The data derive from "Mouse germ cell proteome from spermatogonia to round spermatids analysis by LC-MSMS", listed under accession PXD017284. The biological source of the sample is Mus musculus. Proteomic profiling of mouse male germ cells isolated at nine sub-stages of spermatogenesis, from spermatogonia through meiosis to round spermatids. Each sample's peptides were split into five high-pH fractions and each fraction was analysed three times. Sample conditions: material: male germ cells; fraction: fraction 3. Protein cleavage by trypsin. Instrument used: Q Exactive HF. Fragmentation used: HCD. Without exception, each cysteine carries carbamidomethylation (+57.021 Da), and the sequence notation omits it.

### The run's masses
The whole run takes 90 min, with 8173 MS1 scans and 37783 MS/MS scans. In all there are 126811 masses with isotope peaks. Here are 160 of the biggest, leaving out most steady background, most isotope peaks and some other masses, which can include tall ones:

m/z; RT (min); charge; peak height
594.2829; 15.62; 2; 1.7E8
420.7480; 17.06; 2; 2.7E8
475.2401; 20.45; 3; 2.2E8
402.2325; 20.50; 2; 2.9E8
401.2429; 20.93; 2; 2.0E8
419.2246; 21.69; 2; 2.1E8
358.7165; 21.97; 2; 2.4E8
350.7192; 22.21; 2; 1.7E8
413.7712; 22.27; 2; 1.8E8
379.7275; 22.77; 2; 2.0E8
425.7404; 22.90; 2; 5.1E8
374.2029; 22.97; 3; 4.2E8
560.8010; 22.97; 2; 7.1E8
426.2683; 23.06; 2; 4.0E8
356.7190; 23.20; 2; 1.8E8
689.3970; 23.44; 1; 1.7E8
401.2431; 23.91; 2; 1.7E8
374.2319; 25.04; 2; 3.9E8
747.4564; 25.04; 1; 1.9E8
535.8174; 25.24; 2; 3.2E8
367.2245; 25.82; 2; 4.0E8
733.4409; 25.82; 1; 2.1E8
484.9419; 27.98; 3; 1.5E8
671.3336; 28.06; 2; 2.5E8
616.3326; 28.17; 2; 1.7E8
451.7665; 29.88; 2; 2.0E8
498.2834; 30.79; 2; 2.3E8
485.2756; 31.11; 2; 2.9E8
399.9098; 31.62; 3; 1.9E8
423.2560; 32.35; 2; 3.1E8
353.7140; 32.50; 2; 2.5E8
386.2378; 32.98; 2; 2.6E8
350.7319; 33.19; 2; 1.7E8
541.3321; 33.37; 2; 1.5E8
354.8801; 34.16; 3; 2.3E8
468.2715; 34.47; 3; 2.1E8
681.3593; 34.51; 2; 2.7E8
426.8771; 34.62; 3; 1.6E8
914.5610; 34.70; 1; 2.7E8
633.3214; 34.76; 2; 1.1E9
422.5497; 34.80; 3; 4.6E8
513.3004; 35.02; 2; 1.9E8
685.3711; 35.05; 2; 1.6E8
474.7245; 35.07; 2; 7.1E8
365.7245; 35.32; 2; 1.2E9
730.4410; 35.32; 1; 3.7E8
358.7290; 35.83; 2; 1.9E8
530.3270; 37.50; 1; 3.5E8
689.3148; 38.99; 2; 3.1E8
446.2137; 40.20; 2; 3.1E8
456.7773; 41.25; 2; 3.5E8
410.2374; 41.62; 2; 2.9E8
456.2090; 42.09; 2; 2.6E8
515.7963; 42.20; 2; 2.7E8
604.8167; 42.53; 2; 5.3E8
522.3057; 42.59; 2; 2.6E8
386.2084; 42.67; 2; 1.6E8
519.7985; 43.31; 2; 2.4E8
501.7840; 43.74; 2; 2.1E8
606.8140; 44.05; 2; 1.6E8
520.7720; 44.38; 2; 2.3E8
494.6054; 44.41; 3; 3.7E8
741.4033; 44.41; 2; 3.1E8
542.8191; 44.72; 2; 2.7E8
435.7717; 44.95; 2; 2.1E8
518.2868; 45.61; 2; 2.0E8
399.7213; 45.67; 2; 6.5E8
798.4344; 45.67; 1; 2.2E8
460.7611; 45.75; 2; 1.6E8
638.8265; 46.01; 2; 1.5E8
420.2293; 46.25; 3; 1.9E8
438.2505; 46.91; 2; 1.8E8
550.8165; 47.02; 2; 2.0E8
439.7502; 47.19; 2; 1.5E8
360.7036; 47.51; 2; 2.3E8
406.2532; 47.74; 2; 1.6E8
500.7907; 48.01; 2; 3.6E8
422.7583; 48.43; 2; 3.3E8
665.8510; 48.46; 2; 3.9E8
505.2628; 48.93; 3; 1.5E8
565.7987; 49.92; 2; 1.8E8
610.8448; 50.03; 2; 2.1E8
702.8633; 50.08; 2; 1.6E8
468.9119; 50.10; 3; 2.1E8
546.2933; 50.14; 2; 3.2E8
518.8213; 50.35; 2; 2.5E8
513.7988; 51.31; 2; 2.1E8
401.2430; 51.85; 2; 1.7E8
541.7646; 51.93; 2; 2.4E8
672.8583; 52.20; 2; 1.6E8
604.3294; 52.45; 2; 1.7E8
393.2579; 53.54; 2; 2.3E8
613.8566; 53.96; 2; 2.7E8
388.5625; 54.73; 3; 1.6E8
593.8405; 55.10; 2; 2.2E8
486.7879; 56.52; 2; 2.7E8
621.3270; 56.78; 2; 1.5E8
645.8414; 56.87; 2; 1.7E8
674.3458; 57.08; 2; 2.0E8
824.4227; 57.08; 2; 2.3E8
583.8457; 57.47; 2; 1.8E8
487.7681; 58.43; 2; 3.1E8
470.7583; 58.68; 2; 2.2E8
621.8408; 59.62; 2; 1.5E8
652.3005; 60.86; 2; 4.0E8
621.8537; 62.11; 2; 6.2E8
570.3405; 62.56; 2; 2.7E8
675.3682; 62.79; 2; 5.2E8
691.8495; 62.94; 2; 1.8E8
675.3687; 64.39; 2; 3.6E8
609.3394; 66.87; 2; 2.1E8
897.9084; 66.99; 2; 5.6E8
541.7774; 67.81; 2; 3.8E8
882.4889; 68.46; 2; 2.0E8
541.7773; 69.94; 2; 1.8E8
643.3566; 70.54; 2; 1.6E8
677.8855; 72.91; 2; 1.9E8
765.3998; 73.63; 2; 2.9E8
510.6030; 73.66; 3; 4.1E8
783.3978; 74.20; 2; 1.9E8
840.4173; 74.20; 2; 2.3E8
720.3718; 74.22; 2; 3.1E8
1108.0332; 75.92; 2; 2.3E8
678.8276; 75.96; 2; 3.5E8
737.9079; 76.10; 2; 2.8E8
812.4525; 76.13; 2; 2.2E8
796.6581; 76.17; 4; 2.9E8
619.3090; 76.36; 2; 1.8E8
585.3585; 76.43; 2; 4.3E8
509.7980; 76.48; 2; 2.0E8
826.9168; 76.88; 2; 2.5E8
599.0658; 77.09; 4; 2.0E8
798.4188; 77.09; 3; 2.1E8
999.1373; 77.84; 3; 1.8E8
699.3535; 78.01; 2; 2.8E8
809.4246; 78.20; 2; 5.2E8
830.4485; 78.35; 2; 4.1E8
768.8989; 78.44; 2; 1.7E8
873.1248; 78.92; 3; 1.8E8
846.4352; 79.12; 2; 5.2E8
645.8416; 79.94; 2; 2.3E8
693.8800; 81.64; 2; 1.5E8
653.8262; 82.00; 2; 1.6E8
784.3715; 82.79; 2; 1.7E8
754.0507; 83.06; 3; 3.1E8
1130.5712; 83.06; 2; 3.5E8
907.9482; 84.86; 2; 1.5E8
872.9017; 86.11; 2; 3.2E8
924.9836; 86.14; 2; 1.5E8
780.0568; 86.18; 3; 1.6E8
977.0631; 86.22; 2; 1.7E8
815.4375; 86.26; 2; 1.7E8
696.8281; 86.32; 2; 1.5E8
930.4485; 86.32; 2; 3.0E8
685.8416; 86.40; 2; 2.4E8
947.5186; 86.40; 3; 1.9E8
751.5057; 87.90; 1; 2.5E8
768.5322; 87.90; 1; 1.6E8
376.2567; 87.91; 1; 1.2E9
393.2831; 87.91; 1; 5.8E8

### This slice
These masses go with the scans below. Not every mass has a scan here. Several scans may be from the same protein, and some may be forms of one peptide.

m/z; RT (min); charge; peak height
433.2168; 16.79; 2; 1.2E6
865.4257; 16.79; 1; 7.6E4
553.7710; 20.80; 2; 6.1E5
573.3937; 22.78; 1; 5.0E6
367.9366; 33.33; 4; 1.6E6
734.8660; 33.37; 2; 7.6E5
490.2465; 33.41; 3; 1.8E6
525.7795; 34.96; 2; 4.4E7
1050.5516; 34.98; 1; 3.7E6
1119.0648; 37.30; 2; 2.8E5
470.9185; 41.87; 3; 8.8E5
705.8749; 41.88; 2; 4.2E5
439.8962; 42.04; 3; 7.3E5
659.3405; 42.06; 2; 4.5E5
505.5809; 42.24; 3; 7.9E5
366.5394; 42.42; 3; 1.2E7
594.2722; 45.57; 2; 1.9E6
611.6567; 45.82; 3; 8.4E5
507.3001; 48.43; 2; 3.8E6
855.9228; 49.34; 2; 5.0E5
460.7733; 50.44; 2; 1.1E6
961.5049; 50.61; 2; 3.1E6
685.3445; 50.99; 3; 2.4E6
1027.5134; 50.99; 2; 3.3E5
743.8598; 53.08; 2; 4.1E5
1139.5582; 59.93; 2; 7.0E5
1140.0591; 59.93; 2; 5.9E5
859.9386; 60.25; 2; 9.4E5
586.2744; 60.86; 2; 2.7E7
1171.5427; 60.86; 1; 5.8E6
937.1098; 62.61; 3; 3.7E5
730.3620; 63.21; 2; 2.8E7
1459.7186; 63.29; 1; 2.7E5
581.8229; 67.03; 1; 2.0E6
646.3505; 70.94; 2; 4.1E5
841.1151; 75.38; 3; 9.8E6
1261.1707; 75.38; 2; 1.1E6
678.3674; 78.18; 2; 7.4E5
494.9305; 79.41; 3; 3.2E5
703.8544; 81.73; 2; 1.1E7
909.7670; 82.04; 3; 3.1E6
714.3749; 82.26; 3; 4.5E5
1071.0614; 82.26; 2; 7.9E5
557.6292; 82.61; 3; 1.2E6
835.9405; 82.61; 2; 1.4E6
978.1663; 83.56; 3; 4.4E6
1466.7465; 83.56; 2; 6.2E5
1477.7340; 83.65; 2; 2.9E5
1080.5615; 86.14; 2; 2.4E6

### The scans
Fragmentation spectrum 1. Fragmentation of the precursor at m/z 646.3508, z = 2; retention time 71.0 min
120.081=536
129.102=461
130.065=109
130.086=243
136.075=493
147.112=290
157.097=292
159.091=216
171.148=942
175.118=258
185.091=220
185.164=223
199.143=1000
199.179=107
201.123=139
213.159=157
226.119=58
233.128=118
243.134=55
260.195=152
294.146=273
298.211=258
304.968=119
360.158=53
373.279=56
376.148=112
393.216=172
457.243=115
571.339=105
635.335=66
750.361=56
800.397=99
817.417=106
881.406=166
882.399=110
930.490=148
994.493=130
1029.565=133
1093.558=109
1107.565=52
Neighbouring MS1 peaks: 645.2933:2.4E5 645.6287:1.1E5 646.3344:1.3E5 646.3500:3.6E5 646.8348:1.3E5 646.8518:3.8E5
Sequence: VVVLMDLEVM[Oxidation]K [0.99]
Assignments: 199.143 = b2, 171.148 = a2, 129.102 = y1-18, 147.112 = y1, 294.146 = y2, 298.211 = b3, 130.086 = y1-17, 185.164 = VL-28 internal, 393.216 = y3, 881.406 = y7, 213.159 = VL internal, 930.490 = y8-64, 1029.565 = y9-64, 994.493 = y8, 1093.558 = y9, 571.339 = y5-64, 635.335 = y5, 750.361 = y6, 243.134 = LE internal, 360.158 = LMD internal

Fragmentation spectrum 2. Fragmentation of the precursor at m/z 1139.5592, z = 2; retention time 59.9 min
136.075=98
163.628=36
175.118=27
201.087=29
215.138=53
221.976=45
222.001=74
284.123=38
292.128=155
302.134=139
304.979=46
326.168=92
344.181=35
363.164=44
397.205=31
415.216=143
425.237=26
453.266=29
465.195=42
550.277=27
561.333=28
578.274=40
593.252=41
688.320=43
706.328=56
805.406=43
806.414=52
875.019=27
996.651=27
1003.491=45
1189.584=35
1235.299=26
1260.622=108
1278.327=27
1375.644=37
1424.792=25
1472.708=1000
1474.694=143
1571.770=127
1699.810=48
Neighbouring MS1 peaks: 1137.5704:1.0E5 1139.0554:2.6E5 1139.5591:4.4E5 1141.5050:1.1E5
Sequence: LTEAYQVPDASVSSMHTALTR at M+1 [0.99]
Assignments: 1472.708 = y14, 292.128 = YQ internal, 415.216 = b4, 302.134 = TEA internal, 1571.770 = y15, 1260.622 = y12, 136.075 = imm Y, 326.168 = b3-18, 706.328 = b6, 215.138 = b2, 806.414 = b7 13C, 1699.810 = y16, 1003.491 = y9, 363.164 = AYQ internal, 805.406 = b7, 688.320 = b6-18, 465.195 = TEAY internal, 578.274 = b5, 284.123 = PDA internal, 1375.644 = y13, 344.181 = b3, 1189.584 = y11, 397.205 = b4-18, 201.087 = EA internal, 561.333 = y5, 175.118 = y1

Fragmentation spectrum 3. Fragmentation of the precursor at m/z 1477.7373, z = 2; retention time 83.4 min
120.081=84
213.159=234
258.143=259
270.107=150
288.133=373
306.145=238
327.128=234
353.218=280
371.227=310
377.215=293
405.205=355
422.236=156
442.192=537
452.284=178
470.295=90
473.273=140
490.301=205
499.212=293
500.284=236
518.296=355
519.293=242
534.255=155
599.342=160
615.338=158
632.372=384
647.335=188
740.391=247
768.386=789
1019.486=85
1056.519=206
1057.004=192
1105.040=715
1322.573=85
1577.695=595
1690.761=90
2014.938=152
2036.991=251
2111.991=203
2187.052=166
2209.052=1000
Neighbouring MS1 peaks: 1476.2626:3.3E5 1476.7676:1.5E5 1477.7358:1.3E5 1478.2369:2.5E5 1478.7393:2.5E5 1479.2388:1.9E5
Sequence: FSAVLVEPPPLNLPSAGLSSQELSGPGDGP with a sodium ion in place of a proton (+21.982 Da); the site is not settled [0.40]
Assignments: 2209.052 = y23, 1577.695 = y17, 442.192 = y5, 632.372 = PPPLNL internal, 288.133 = b3-18, 405.205 = b4, 518.296 = b5, 371.227 = SAVL internal, 377.215 = a4, 499.212 = y6, 258.143 = SAV internal, 306.145 = b3, 500.284 = b5-18, 327.128 = y4-18, 213.159 = VL internal, 490.301 = a5, 2111.991 = y22, 599.342 = b6-18, 422.236 = PPLN internal, 2014.938 = y21, 270.107 = y3-18, 1690.761 = y18, 1322.573 = y14, 120.081 = imm F

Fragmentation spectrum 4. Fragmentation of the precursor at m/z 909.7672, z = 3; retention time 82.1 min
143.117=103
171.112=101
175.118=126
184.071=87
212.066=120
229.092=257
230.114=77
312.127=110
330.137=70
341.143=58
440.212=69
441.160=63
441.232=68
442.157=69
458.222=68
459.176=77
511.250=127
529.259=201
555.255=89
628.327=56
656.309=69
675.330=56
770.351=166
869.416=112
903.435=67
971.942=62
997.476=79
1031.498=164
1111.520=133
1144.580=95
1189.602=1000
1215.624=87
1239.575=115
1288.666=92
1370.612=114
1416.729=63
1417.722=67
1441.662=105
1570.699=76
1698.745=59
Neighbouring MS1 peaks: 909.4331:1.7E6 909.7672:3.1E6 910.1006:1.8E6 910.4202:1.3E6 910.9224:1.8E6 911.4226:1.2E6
Sequence: NNTEILVMLQEAMQNQVNTNHER at M+1 [0.99]
Assignments: 229.092 = b2, 770.351 = y6, 1111.520 = y9, 175.118 = y1, 212.066 = b2-17, 1239.575 = y10, 1370.612 = y11, 869.416 = y7, 312.127 = b3-18, 1441.662 = y12, 555.255 = y4, 997.476 = y8, 459.176 = b4, 1570.699 = y13, 330.137 = b3, 442.157 = b4-17, 656.309 = y5, 458.222 = NTEI internal, 903.435 = precursor-18^3, 971.942 = y16^2, 1698.745 = y14

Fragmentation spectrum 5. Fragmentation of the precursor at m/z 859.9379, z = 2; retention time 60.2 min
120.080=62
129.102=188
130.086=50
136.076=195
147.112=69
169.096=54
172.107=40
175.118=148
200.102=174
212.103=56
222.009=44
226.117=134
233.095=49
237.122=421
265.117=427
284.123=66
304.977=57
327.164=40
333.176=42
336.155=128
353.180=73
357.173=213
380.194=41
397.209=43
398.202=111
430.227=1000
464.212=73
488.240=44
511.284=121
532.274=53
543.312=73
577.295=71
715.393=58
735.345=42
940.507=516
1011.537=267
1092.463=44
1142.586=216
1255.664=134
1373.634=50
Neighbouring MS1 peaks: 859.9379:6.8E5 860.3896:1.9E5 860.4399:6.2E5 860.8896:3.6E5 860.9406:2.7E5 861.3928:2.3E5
Sequence: TYAQLMAPQTALPGEK [0.99]
Assignments: 430.227 = y4, 940.507 = y9, 265.117 = b2, 237.122 = a2, 1011.537 = y10, 1142.586 = y11, 136.076 = imm Y, 129.102 = y1-18, 200.102 = AQ internal, 1255.664 = y12, 226.117 = PQ internal, 336.155 = b3, 511.284 = PQTAL internal, 398.202 = APQT internal, 464.212 = b4, 543.312 = y5, 577.295 = b5, 147.112 = y1, 284.123 = PGE internal, 715.393 = y7, 169.096 = AP internal, 130.086 = y1-17, 397.209 = LPGE internal, 333.176 = y3, 172.107 = AQ-28 internal, 327.164 = PQT internal

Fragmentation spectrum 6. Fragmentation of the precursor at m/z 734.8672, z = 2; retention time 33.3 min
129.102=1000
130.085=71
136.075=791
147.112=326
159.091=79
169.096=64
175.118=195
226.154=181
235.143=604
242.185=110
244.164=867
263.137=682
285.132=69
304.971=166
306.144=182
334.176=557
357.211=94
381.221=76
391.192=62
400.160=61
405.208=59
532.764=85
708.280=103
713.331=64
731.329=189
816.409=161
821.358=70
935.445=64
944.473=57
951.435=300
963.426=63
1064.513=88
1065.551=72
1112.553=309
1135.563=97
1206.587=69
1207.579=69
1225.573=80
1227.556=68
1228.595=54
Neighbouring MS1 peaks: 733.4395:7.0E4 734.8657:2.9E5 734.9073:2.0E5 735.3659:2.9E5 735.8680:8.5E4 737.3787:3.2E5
Sequence: VYAALGNHDFHPK [0.99]
Assignments: 129.102 = y1-18, 244.164 = y2, 136.075 = imm Y, 263.137 = b2, 235.143 = a2, 334.176 = b3, 147.112 = y1, 951.435 = y8, 306.144 = YAA internal, 226.154 = y2-18, 1135.563 = y10, 1064.513 = y9, 532.764 = y9^2, 1225.573 = b11, 381.221 = y3, 130.085 = y1-17, 1207.579 = b11-18, 1206.587 = y11, 285.132 = FH internal, 400.160 = HDF internal, 405.208 = b4

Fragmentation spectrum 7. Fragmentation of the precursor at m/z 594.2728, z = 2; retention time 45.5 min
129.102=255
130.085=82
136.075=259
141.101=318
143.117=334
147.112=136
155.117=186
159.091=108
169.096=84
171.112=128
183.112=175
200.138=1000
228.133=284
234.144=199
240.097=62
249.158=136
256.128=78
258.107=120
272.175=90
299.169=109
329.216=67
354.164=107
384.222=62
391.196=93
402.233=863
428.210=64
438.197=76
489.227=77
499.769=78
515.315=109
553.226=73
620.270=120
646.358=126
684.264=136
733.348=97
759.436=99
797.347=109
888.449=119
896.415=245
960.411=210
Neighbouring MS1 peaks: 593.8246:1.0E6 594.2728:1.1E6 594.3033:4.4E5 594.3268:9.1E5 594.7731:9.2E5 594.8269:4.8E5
Sequence: NIYLMDM[Oxidation]SGK [0.99]
Assignments: 200.138 = a2, 228.133 = b2, 136.075 = imm Y, 129.102 = y1-18, 896.415 = y8-64, 960.411 = y8, 147.112 = y1, 684.264 = y6, 620.270 = y6-64, 797.347 = y7, 733.348 = y7-64, 391.196 = b3, 130.085 = y1-17, 489.227 = y5-64, 438.197 = y4, 553.226 = y5

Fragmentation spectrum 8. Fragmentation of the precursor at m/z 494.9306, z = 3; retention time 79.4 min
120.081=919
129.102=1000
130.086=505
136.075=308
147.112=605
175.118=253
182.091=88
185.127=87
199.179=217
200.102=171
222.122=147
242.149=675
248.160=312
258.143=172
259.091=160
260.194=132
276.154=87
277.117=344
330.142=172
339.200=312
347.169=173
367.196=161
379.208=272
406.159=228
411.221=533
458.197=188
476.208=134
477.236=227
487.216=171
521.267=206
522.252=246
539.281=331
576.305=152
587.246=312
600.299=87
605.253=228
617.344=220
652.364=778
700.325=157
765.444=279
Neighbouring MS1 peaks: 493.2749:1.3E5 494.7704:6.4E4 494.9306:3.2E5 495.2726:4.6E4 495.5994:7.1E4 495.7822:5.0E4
Sequence: QAFEEIILQYTK [0.99]
Assignments: 129.102 = y1-18, 120.081 = imm F, 652.364 = y5, 242.149 = LQ internal, 147.112 = y1, 411.221 = y3, 130.086 = y1-17, 277.117 = FE internal, 539.281 = y4, 587.246 = b5-18, 248.160 = y2, 136.075 = imm Y, 765.444 = y6, 522.252 = y4-17, 406.159 = FEE internal, 605.253 = b5, 521.267 = y4-18, 458.197 = b4-18, 347.169 = b3, 330.142 = b3-17, 200.102 = b2, 259.091 = EE internal, 700.325 = b6-18, 476.208 = b4, 182.091 = b2-18

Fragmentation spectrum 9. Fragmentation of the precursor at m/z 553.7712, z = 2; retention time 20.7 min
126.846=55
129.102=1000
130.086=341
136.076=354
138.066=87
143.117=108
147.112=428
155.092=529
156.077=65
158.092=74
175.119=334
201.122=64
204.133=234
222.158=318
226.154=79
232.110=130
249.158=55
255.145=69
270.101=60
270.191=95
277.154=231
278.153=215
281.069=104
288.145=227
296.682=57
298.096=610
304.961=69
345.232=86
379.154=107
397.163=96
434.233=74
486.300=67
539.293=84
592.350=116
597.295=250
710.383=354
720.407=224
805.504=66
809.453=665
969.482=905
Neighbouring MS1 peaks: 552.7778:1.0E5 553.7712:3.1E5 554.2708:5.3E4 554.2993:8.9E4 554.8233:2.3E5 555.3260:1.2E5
Sequence: HCVIYSTAR [0.99]
Assignments: 969.482 = y8, 809.453 = y7, 298.096 = b2, 136.076 = imm Y, 710.383 = y6, 175.119 = y1, 597.295 = y5, 277.154 = IY internal, 379.154 = b3-18, 397.163 = b3, 158.092 = y1-17, 434.233 = y4, 270.101 = a2, 249.158 = IY-28 internal

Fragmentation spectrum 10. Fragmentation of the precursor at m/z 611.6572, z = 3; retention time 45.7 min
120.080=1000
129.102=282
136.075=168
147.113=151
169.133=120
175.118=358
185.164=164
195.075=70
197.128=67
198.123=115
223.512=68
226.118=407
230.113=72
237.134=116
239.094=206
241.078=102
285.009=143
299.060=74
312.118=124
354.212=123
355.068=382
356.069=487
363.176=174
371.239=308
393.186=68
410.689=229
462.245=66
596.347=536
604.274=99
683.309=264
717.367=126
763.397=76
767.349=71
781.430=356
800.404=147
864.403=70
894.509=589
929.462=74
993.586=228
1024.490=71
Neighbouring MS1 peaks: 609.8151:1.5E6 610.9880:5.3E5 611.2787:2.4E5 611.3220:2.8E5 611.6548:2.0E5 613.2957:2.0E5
Sequence: QEAFPQHVLGQPQPVR at M+2 [0.90]
Assignments: 120.080 = imm F, 894.509 = y8, 596.347 = y5, 226.118 = PQ internal, 175.118 = y1, 781.430 = y7, 371.239 = y3, 683.309 = b6-18, 410.689 = b7-18^2, 993.586 = y9, 363.176 = PQH internal, 312.118 = b3-17, 354.212 = y3-17, 169.133 = PV-28 internal, 237.134 = HV internal, 198.123 = PQ-28 internal, 241.078 = b2-17, 230.113 = a2, 197.128 = PV internal, 462.245 = PQHV internal

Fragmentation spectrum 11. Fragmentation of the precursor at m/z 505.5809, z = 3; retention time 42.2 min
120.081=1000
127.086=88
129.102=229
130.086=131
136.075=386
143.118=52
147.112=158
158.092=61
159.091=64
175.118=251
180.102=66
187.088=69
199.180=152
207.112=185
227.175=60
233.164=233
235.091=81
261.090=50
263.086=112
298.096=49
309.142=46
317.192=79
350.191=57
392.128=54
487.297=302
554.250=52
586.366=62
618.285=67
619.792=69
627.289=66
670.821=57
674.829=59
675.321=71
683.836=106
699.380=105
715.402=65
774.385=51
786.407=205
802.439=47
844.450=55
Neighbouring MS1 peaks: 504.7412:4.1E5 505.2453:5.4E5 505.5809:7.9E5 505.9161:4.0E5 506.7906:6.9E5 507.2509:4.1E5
Sequence: IM[Oxidation]CHLEEVGLAAR [0.90]
Assignments: 487.297 = y5, 175.118 = y1, 317.192 = y3, 715.402 = y7, 586.366 = y6, 158.092 = y1-17, 670.821 = b12^2, 844.450 = y8

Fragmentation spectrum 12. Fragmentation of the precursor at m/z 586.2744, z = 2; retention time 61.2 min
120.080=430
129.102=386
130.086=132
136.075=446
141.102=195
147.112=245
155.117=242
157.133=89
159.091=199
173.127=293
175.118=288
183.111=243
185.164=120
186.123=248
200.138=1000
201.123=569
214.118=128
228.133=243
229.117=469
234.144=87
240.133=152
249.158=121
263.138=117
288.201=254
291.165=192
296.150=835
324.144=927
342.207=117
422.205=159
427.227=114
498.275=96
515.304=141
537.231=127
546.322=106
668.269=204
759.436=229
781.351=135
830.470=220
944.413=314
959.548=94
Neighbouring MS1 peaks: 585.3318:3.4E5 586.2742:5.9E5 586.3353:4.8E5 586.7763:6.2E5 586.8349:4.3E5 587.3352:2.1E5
Relative to scan 7, the neutral mass is about 16.00 Da lighter. Recurring here: that scan's b2 and y1. Moved by the same mass: that scan's y4 to 422.205, y5 to 537.231, y6 to 668.269, y7 to 781.351, y8 to 944.413.
Sequence: NIYLMDMSGK [0.99]
Assignments: 200.138 = a2, 136.075 = imm Y, 129.102 = y1-18, 944.413 = y8, 186.123 = y2-18, 147.112 = y1, 228.133 = b2, 668.269 = y6, 291.165 = y3, 422.205 = y4, 781.351 = y7, 130.086 = y1-17, 537.231 = y5

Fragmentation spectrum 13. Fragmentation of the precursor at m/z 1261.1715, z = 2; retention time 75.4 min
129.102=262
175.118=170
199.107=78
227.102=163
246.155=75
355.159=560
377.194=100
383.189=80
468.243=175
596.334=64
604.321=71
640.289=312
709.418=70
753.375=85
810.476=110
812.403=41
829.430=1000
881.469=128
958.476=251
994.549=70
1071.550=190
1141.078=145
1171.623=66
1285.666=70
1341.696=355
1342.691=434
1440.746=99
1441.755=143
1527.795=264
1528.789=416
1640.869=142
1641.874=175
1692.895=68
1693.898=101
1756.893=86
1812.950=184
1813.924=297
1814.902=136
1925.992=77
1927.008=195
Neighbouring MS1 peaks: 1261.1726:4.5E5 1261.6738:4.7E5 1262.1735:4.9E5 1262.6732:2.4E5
Sequence: LKPEQLGDISVGNVLEPGAGAVMAR [0.99]
Assignments: 829.430 = y9, 355.159 = PEQ internal, 1342.691 = y14 13C, 1528.789 = y16 13C, 1341.696 = y14, 640.289 = PEQLGD internal, 1527.795 = y16, 958.476 = y10, 1071.550 = y11, 1812.950 = y19, 468.243 = PEQL internal, 1641.874 = y17 13C, 175.118 = y1, 227.102 = PE internal, 1441.755 = y15 13C, 1640.869 = y17, 881.469 = b8, 1693.898 = b16 13C, 377.194 = y3, 1440.746 = y15, 199.107 = PE-28 internal, 1925.992 = y20, 246.155 = y2, 604.321 = y6, 994.549 = b9, 709.418 = b6, 1692.895 = b16, 596.334 = b5, 812.403 = y9-17

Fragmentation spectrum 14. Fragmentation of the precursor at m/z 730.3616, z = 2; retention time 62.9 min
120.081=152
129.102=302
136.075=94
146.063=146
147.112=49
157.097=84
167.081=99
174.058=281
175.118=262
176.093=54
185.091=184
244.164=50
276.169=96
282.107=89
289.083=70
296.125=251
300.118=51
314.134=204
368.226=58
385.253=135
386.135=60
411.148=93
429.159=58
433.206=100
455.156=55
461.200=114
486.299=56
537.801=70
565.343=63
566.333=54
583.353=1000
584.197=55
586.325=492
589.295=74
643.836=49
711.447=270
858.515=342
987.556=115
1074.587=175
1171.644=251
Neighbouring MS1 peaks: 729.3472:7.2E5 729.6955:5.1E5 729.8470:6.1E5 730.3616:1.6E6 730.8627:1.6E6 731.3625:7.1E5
Sequence: [Acetyl]-MDPSEFKPTPLR [0.99]
Assignments: 583.353 = y5, 586.325 = y10^2, 858.515 = y7, 174.058 = b1, 711.447 = y6, 175.118 = y1, 1171.644 = y10, 314.134 = PSE internal, 185.091 = PS internal, 1074.587 = y9, 120.081 = imm F, 146.063 = a1, 385.253 = y3, 987.556 = y8, 461.200 = PSEF internal, 167.081 = PS-18 internal, 276.169 = FK internal, 282.107 = DPS-18 internal, 157.097 = PS-28 internal, 589.295 = PSEFK internal, 537.801 = y9^2, 289.083 = b2, 565.343 = y5-18, 386.135 = b3, 429.159 = DPSE internal, 368.226 = y3-17, 486.299 = y4, 455.156 = b4-18, 584.197 = b5-18, 566.333 = y5-17, 300.118 = DPS internal, 643.836 = y11^2

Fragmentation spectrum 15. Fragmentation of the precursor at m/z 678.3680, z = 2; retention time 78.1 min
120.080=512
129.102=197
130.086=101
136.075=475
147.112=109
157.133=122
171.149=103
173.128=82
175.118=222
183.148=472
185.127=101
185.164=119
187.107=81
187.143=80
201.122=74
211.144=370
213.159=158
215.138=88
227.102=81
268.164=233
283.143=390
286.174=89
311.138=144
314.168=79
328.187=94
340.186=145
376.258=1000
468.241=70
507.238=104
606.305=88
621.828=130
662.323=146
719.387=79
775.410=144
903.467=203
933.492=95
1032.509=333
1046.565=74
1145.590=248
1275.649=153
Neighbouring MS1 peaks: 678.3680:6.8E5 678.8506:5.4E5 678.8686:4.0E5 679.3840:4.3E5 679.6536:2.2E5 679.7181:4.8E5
Sequence: LPLEQLNEMLR [0.99]
Assignments: 183.148 = a2, 211.144 = b2, 1032.509 = y8, 1145.590 = y9, 175.118 = y1, 903.467 = y7, 662.323 = y5, 340.186 = PLE internal, 775.410 = y6, 621.828 = y10^2, 468.241 = PLEQ internal

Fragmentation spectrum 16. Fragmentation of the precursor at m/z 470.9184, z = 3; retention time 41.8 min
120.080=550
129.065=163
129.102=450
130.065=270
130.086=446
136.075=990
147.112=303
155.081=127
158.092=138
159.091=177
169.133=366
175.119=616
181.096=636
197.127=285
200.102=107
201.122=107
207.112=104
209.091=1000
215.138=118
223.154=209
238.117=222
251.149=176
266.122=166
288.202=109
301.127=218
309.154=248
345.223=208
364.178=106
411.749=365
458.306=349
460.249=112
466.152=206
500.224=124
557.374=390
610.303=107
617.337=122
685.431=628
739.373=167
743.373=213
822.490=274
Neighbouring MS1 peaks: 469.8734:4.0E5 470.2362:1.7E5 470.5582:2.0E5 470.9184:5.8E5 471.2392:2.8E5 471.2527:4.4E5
Sequence: EPGAAYHQVGLLR [0.99]
Assignments: 209.091 = b2-18, 136.075 = imm Y, 685.431 = y6, 175.119 = y1, 557.374 = y5, 411.749 = y7^2, 458.306 = y4, 822.490 = y7, 301.127 = YH internal, 266.122 = HQ internal, 129.065 = GA internal, 158.092 = y1-17, 155.081 = PG internal, 500.224 = AYHQ internal, 288.202 = y2, 200.102 = GAA internal, 610.303 = b12-17^2

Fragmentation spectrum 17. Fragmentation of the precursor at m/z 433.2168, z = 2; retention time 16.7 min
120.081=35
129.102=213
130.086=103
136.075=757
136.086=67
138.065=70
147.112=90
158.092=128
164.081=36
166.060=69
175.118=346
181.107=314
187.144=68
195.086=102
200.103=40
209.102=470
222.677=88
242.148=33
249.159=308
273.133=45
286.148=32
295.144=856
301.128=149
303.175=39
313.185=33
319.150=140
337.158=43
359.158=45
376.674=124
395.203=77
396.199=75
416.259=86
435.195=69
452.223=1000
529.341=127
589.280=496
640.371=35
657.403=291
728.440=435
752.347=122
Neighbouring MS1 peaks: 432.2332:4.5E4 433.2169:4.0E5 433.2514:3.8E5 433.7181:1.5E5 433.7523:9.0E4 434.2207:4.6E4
Sequence: LYHGGYR [0.99]
Assignments: 452.223 = y4, 295.144 = y5^2, 136.075 = imm Y, 589.280 = y5, 175.118 = y1, 249.159 = a2, 301.128 = YH internal, 158.092 = y1-17, 376.674 = y6^2, 752.347 = y6, 195.086 = HG internal, 395.203 = y3, 396.199 = b3-18, 435.195 = y4-17, 273.133 = YH-28 internal, 337.158 = b6-18^2
Probable co-eluting peptide: HAQIIAGR (2+), giving 209.102 = b2, 303.175 = y3, 416.259 = y4, 529.341 = y5, 657.403 = y6, 728.440 = y7

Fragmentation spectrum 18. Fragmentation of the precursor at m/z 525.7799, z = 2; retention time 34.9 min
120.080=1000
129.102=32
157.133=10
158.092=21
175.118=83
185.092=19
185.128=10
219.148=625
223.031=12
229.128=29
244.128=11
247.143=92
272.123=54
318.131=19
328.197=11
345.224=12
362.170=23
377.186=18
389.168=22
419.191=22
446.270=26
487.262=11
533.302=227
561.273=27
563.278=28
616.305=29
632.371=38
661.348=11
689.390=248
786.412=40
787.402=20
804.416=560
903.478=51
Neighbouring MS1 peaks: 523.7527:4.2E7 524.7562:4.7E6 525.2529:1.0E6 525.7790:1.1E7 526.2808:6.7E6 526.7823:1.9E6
Sequence: FVDGVSTVAR [0.99]
Assignments: 120.080 = imm F, 219.148 = a2, 804.416 = y8, 689.390 = y7, 533.302 = y5, 247.143 = b2, 175.118 = y1, 272.123 = VDG internal, 903.478 = y9, 786.412 = y8-18, 632.371 = y6, 229.128 = y2-17, 446.270 = y4, 362.170 = b3, 419.191 = b4, 158.092 = y1-17, 787.402 = b8-18, 345.224 = y3, 328.197 = y3-17, 244.128 = GVS internal

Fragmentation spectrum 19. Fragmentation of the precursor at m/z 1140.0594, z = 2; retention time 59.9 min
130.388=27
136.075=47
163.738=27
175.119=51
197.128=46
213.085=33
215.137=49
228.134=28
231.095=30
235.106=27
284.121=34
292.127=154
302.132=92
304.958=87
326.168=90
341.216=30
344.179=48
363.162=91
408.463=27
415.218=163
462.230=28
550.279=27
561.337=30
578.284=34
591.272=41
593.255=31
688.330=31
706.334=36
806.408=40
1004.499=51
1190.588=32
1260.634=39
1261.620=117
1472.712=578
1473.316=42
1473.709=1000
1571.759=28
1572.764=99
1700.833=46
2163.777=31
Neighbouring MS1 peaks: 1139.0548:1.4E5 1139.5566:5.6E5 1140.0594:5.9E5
Sequence: LTEAYQVPDASVSSMHTALTR at M+2 [0.99]
Assignments: 1473.709 = y14 13C, 1472.712 = y14, 415.218 = b4, 1572.764 = y15 13C, 302.132 = TEA internal, 363.162 = AYQ internal, 326.168 = b3-18, 175.119 = y1, 215.137 = b2, 344.179 = b3, 136.075 = imm Y, 197.128 = b2-18, 1260.634 = y12, 706.334 = b6, 578.284 = b5, 284.121 = PDA internal, 688.330 = y13^2, 561.337 = y5, 1571.759 = y15, 462.230 = AYQV internal

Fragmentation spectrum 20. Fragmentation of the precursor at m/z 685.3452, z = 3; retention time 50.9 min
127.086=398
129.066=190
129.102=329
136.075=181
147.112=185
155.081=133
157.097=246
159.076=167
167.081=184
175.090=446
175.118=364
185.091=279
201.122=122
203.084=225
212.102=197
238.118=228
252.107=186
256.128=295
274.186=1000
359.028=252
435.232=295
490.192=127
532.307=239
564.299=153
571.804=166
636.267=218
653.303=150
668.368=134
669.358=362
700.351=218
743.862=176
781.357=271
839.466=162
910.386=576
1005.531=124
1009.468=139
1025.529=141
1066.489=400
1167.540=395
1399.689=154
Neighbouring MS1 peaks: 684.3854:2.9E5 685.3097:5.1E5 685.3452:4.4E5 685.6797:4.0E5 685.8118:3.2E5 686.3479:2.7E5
Sequence: AGAPSALSPNYDAGLHGLQSK [0.90]
Assignments: 669.358 = y6, 129.102 = y1-18, 781.357 = b17-18^2, 532.307 = y5, 700.351 = y13^2, 129.066 = b2, 147.112 = y1, 136.075 = imm Y, 743.862 = y14^2, 839.466 = y8, 1399.689 = y13, 1025.529 = y10

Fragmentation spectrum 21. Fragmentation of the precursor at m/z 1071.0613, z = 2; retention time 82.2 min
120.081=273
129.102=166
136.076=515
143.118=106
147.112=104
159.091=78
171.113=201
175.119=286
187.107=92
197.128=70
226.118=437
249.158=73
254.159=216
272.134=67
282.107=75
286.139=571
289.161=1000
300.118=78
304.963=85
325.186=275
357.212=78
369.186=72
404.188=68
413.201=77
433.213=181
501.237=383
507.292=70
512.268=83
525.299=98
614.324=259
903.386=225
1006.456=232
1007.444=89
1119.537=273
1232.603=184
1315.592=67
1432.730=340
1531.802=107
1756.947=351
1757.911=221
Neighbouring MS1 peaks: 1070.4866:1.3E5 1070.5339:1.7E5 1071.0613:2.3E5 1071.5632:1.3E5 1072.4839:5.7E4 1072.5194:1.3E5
Sequence: GLDVPQVSLIINYDLPN[Deamidated]NR [0.98]
Assignments: 289.161 = y2, 286.139 = b3, 136.076 = imm Y, 226.118 = PQ internal, 501.237 = y4, 1432.730 = y12, 175.119 = y1, 325.186 = VPQ internal, 1119.537 = y9, 614.324 = y5, 1006.456 = y8, 171.113 = b2, 1531.802 = y13, 143.118 = a2, 525.299 = PQVSL internal, 187.107 = VS internal, 197.128 = VP internal, 404.188 = y3, 272.134 = y2-17

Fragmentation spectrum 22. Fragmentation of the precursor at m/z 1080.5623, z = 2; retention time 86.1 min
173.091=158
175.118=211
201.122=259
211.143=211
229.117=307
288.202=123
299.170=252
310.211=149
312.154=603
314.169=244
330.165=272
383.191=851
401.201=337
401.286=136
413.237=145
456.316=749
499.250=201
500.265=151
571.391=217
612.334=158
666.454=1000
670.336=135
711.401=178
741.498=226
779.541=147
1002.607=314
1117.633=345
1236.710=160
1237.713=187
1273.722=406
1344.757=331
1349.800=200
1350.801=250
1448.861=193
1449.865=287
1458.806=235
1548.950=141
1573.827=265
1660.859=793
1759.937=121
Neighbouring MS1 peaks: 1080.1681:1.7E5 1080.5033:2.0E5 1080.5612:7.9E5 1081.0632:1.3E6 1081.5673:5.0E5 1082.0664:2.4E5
Sequence: DLTAVSN[Deamidated]NAGVDNFGLGLLLR [0.95]
Assignments: 383.191 = b4-18, 1660.859 = y16, 312.154 = b3-18, 1273.722 = y12, 1117.633 = y10, 401.201 = b4, 1344.757 = y13, 1002.607 = y9, 229.117 = b2, 330.165 = b3, 1573.827 = y15, 201.122 = a2, 1458.806 = y14, 741.498 = y7, 571.391 = y5, 175.118 = y1, 173.091 = TA internal, 500.265 = b5, 401.286 = y3, 288.202 = y2, 1759.937 = y17

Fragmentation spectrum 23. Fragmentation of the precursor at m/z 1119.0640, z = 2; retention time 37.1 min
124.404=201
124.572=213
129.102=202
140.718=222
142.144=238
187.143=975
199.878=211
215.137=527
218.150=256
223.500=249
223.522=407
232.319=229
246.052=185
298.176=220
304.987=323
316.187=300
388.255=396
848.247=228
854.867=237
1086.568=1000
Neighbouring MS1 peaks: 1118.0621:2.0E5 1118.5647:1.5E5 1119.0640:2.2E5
Sequence: TITVSQDEGVRPSTTM[Oxidation]QGLAK at M+2 [0.55]
Assignments: 187.143 = a2, 215.137 = b2, 388.255 = y4, 316.187 = b3, 218.150 = y2, 298.176 = b3-18, 129.102 = y1-18

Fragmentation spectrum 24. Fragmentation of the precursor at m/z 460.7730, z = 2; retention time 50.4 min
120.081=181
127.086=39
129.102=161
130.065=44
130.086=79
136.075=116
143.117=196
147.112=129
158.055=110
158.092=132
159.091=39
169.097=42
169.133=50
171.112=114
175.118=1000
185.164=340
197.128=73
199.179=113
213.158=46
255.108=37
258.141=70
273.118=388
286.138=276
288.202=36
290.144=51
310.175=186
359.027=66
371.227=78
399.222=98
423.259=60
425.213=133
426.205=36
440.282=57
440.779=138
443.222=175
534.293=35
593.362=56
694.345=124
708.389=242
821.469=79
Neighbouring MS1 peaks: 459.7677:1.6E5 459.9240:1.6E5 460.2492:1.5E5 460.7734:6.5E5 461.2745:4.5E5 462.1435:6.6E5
Sequence: VLN[Deamidated]GLLYK [0.99]
Assignments: 185.164 = a2, 286.138 = LN[Deamidated]G internal, 708.389 = y6, 310.175 = y2, 129.102 = y1-18, 147.112 = y1, 136.075 = imm Y, 399.222 = LN[Deamidated]GL internal, 130.086 = y1-17, 821.469 = y7, 423.259 = y3, 593.362 = y5, 213.158 = b2

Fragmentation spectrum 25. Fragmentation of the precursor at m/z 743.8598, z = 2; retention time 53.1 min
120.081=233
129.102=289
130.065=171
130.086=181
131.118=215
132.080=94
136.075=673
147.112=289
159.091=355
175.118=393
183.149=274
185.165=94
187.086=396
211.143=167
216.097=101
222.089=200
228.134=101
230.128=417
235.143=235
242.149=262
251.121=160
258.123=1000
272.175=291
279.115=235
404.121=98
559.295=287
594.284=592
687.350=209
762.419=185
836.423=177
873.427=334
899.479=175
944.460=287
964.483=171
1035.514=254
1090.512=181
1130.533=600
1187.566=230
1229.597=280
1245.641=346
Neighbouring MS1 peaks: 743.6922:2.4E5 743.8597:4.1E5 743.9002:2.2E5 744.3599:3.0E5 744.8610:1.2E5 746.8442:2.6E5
Sequence: AWVGEAWQAQQGR [0.99]
Assignments: 258.123 = b2, 1130.533 = y10, 230.128 = a2, 175.118 = y1, 159.091 = imm W, 873.427 = y7, 944.460 = y8, 559.295 = y5, 1229.597 = y11, 687.350 = y6

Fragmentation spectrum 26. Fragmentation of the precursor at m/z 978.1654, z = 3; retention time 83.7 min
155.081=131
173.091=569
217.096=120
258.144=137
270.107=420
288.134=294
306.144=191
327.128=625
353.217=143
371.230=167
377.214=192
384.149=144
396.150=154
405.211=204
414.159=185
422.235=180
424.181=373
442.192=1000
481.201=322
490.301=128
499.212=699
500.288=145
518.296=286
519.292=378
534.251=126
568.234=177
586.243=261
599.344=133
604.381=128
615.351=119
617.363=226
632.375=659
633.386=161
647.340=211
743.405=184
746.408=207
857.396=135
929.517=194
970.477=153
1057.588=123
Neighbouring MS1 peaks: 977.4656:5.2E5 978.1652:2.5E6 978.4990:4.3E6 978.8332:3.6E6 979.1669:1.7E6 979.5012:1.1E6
Sequence: FSAVLVEPPPLNLPSAGLSSQELSGPGDGP [0.90]
Assignments: 442.192 = y5, 499.212 = y6, 632.375 = PPPLNL internal, 327.128 = y4-18, 173.091 = y2, 270.107 = y3-18, 519.292 = PPPLN internal, 424.181 = y5-18, 481.201 = y6-18, 288.134 = b3-18, 518.296 = b5, 586.243 = y7, 617.363 = b6, 746.408 = b7, 405.211 = b4, 377.214 = a4, 306.144 = b3, 422.235 = PPLN internal, 568.234 = y7-18, 371.230 = SAVL internal, 500.288 = b5-18, 258.144 = SAV internal, 155.081 = y2-18, 490.301 = a5, 217.096 = b2-18

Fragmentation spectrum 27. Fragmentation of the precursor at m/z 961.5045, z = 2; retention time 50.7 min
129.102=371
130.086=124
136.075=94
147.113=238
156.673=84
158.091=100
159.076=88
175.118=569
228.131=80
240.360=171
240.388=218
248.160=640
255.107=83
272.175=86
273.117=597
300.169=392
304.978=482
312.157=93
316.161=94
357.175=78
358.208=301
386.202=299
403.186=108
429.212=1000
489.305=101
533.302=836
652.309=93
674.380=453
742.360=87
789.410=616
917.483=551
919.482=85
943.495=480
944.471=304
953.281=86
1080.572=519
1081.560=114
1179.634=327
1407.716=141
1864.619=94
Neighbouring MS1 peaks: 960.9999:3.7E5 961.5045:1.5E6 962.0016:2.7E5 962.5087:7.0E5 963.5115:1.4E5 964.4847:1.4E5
Sequence: ASNLQDLVYKN[Deamidated]GQAGITK at M+1 [0.80]
Assignments: 248.160 = y2, 789.410 = y8, 273.117 = b3, 1080.572 = y10, 674.380 = y7, 129.102 = y1-18, 1179.634 = y11, 358.208 = a4, 386.202 = b4, 147.113 = y1, 130.086 = y1-17, 489.305 = y5, 136.075 = imm Y, 159.076 = b2, 742.360 = b7, 255.107 = b3-18, 357.175 = LQD internal

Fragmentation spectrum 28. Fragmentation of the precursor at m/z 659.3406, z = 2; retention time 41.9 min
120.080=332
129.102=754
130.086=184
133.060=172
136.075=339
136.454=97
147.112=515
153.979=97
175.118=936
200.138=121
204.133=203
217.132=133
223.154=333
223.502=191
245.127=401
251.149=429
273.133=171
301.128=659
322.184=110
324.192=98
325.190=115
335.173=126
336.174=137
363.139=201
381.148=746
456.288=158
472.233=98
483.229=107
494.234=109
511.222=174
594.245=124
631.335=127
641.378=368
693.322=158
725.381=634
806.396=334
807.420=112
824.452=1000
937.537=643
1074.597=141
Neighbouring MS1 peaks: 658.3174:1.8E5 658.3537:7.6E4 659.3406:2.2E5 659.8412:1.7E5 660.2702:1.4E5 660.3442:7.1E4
Sequence: DQHLVWLNHR [0.99]
Assignments: 824.452 = y6, 175.118 = y1, 381.148 = b3, 937.537 = y7, 725.381 = y5, 363.139 = b3-18, 1074.597 = y8, 807.420 = y6-17, 494.234 = b4

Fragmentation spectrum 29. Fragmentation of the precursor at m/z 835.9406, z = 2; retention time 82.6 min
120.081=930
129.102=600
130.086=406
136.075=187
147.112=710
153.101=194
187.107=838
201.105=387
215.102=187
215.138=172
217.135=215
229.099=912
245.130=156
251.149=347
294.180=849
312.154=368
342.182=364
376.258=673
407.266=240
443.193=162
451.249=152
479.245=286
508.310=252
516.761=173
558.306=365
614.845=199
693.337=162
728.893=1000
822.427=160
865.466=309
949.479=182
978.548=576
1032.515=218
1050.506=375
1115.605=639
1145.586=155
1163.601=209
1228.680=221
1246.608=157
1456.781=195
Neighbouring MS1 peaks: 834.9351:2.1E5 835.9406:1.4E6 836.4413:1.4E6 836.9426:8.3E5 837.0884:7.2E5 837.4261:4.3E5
Sequence: DVPMLHLDEITLFK [0.99]
Assignments: 728.893 = y12^2, 120.081 = imm F, 229.099 = PM internal, 294.180 = y2, 187.107 = a2, 147.112 = y1, 1115.605 = y9, 129.102 = y1-18, 978.548 = y8, 130.086 = y1-17, 201.105 = PM-28 internal, 312.154 = b3, 558.306 = y9^2, 342.182 = PML internal, 251.149 = LH internal, 865.466 = y7, 508.310 = y4, 407.266 = y3, 1228.680 = y10, 217.135 = ML-28 internal, 614.845 = y10^2, 1456.781 = y12, 215.102 = b2, 215.138 = IT internal, 443.193 = b4, 693.337 = b6, 1246.608 = b11-18, 245.130 = ML internal

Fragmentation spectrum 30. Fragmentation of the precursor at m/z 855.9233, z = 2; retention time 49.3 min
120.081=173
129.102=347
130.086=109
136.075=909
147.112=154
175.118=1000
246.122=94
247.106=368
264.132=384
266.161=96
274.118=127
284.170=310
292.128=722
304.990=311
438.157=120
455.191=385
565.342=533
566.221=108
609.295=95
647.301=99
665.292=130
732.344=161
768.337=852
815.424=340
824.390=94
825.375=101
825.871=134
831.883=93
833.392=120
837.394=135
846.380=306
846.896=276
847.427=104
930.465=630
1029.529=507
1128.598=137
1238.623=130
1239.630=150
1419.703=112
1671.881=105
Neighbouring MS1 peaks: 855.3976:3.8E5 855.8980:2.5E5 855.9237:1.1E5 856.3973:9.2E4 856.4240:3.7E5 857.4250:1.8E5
Sequence: QYYQVVN[Deamidated]SYPLAHK [0.99]
Assignments: 136.075 = imm Y, 292.128 = b2, 930.465 = y8, 565.342 = y5, 1029.529 = y9, 455.191 = b3, 264.132 = a2, 129.102 = y1-18, 284.170 = y2, 147.112 = y1, 1239.630 = y11-17, 1128.598 = y10, 665.292 = b5-17, 274.118 = b2-18, 130.086 = y1-17, 566.221 = b4-17, 266.161 = y2-18

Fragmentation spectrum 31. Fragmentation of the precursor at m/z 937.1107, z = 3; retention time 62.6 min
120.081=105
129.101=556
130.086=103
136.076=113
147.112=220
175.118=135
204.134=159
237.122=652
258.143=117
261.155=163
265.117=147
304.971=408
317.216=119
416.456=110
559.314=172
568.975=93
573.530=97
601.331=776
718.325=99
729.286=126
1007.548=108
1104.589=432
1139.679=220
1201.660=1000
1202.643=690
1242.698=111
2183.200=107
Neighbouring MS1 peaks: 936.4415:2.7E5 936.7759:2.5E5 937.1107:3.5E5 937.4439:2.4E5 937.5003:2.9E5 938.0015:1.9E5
Sequence: TYSEGAHFSDSHSSLPPSTFLGAGLGGK at M+2 [0.90]
Assignments: 1201.660 = y13, 601.331 = y13^2, 237.122 = a2, 129.101 = y1-18, 1104.589 = y12, 147.112 = y1, 559.314 = y7, 261.155 = y3, 204.134 = y2, 265.117 = b2, 136.076 = imm Y, 1007.548 = y11, 120.081 = imm F, 130.086 = y1-17

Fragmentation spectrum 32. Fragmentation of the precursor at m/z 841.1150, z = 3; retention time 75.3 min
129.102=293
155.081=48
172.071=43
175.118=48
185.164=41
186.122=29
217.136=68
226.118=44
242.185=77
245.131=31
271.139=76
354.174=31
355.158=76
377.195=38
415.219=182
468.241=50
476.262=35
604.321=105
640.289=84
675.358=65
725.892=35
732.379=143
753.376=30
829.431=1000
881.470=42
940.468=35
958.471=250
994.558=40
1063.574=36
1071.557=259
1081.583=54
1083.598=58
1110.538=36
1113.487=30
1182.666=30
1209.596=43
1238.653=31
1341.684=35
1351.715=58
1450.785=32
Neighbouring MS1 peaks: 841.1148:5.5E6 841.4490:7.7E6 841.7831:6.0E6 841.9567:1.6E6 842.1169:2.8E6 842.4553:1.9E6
The same neutral mass as scan 13, in a different charge state and at about the same time. Recurring here: that scan's b9, y1, y3, y6, y9, y10, y11 and y14.
Sequence: LKPEQLGDISVGNVLEPGAGAVMAR [0.99]
Assignments: 829.431 = y9, 1071.557 = y11, 958.471 = y10, 415.219 = y9^2, 732.379 = y8, 604.321 = y6, 640.289 = PEQLGD internal, 242.185 = b2, 271.139 = VGN internal, 355.158 = PEQ internal, 675.358 = y7, 1351.715 = b13, 1081.583 = b10, 468.241 = PEQL internal, 175.118 = y1, 155.081 = PG internal, 226.118 = PGA internal, 172.071 = GN internal, 881.470 = b8, 994.558 = b9, 377.195 = y3, 1063.574 = b10-18, 940.468 = y10-18, 1341.684 = y14, 725.892 = b14^2, 476.262 = y4, 1450.785 = b14, 354.174 = PGAGA internal

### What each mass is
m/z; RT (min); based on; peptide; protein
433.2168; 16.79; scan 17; LYHGGYR; Swi5
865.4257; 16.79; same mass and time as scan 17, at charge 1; LYHGGYR; Swi5
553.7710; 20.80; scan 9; HCVIYSTAR; Pik3r3
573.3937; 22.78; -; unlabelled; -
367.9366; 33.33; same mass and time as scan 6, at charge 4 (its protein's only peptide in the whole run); VYAALGNHDFHPK; Smpdl3b (rests on one peptide)
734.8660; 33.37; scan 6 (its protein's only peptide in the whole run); VYAALGNHDFHPK; Smpdl3b (rests on one peptide)
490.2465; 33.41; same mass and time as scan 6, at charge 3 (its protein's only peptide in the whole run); VYAALGNHDFHPK; Smpdl3b (rests on one peptide)
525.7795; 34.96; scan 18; FVDGVSTVAR; Smc2
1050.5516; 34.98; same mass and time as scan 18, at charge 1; FVDGVSTVAR; Smc2
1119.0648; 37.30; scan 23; TITVSQDEGVRPSTTM[Oxidation]QGLAK at M+2 (uncertain); Acaa1a (or a close relative), if the peptide is right
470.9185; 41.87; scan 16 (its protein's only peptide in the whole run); EPGAAYHQVGLLR; Adat1 (rests on one peptide)
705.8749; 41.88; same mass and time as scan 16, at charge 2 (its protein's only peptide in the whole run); EPGAAYHQVGLLR; Adat1 (rests on one peptide)
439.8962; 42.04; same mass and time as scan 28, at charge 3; DQHLVWLNHR; Pik3r3
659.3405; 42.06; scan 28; DQHLVWLNHR; Pik3r3
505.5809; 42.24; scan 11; IM[Oxidation]CHLEEVGLAAR; Hdac6
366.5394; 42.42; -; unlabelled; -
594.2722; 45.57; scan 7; NIYLMDM[Oxidation]SGK; Rpa1
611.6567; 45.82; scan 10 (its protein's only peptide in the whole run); QEAFPQHVLGQPQPVR at M+2; Mrtfb (rests on one peptide)
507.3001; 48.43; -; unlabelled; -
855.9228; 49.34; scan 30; QYYQVVN[Deamidated]SYPLAHK; Ddx20
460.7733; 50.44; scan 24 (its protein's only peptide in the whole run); VLN[Deamidated]GLLYK; Rbfa (rests on one peptide)
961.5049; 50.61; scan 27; ASNLQDLVYKN[Deamidated]GQAGITK at M+1 (uncertain); Smc2, if the peptide is right
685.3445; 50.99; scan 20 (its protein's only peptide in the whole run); AGAPSALSPNYDAGLHGLQSK; a variant or close relative of Tcf3 (rests on one peptide)
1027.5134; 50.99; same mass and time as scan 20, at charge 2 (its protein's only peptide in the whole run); AGAPSALSPNYDAGLHGLQSK; a variant or close relative of Tcf3 (rests on one peptide)
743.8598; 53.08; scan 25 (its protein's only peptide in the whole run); AWVGEAWQAQQGR; Fan1 (rests on one peptide)
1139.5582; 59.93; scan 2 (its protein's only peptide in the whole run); LTEAYQVPDASVSSMHTALTR at M+1; Smpdl3b (rests on one peptide)
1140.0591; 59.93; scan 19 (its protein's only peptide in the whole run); LTEAYQVPDASVSSMHTALTR at M+2; Smpdl3b (rests on one peptide)
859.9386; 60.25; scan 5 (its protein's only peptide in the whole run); TYAQLMAPQTALPGEK; Snapc2 (rests on one peptide)
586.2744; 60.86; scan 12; NIYLMDMSGK; Rpa1
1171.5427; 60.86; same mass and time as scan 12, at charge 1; NIYLMDMSGK; Rpa1
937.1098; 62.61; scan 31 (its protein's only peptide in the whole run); TYSEGAHFSDSHSSLPPSTFLGAGLGGK at M+2; Tcf3 (rests on one peptide)
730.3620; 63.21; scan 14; [Acetyl]-MDPSEFKPTPLR; Swi5
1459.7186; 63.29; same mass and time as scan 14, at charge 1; [Acetyl]-MDPSEFKPTPLR; Swi5
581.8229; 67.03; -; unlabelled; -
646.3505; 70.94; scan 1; VVVLMDLEVM[Oxidation]K; Rpa1
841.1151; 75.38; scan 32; LKPEQLGDISVGNVLEPGAGAVMAR; Acaa1a
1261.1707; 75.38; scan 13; LKPEQLGDISVGNVLEPGAGAVMAR; Acaa1a
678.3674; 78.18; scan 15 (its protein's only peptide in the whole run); LPLEQLNEMLR; Zranb3 (rests on one peptide)
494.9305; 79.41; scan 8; QAFEEIILQYTK; Atg16l1
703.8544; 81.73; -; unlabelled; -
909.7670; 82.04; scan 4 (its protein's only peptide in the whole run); NNTEILVMLQEAMQNQVNTNHER at M+1; Gabpb2 (rests on one peptide)
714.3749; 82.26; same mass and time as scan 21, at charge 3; GLDVPQVSLIINYDLPN[Deamidated]NR; Eif4a3
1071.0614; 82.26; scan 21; GLDVPQVSLIINYDLPN[Deamidated]NR; Eif4a3
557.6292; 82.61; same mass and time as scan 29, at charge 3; DVPMLHLDEITLFK; Fbxl18
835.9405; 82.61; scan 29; DVPMLHLDEITLFK; Fbxl18
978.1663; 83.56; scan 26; FSAVLVEPPPLNLPSAGLSSQELSGPGDGP; Trim28
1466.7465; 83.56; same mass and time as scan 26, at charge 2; FSAVLVEPPPLNLPSAGLSSQELSGPGDGP; Trim28
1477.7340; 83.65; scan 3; FSAVLVEPPPLNLPSAGLSSQELSGPGDGP with a sodium ion in place of a proton (+21.982 Da) (unlocalised) (only a guess); Trim28, if the peptide is right
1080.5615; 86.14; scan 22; DLTAVSN[Deamidated]NAGVDNFGLGLLLR; Oxct1

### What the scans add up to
- Scans 1, 7 and 12: 2 peptides of Replication protein A 70 kDa DNA-binding subunit (Rpa1, Q8VEE4). These scans cover residues 93-103 and 354-363 of its 623 residues.
- Scans 2, 6 and 19: 2 peptides of Acid sphingomyelinase-like phosphodiesterase 3b (Smpdl3b, P58242). These scans cover residues 128-140 and 361-381 of its 456 residues.
- Scans 9 and 28: 2 peptides of Phosphatidylinositol 3-kinase regulatory subunit gamma (Pik3r3, Q64143). These scans cover residues 310-319 and 403-411 of its 461 residues.
- Scans 14 and 17: 2 peptides of DNA repair protein SWI5 homolog (Swi5, A0A0A0MQ99). These scans cover residues 1-12 and 29-35 of its 131 residues.
- Scans 20 and 31: 2 peptides of Transcription factor E2-alpha (Tcf3, P15806) or of its close relatives.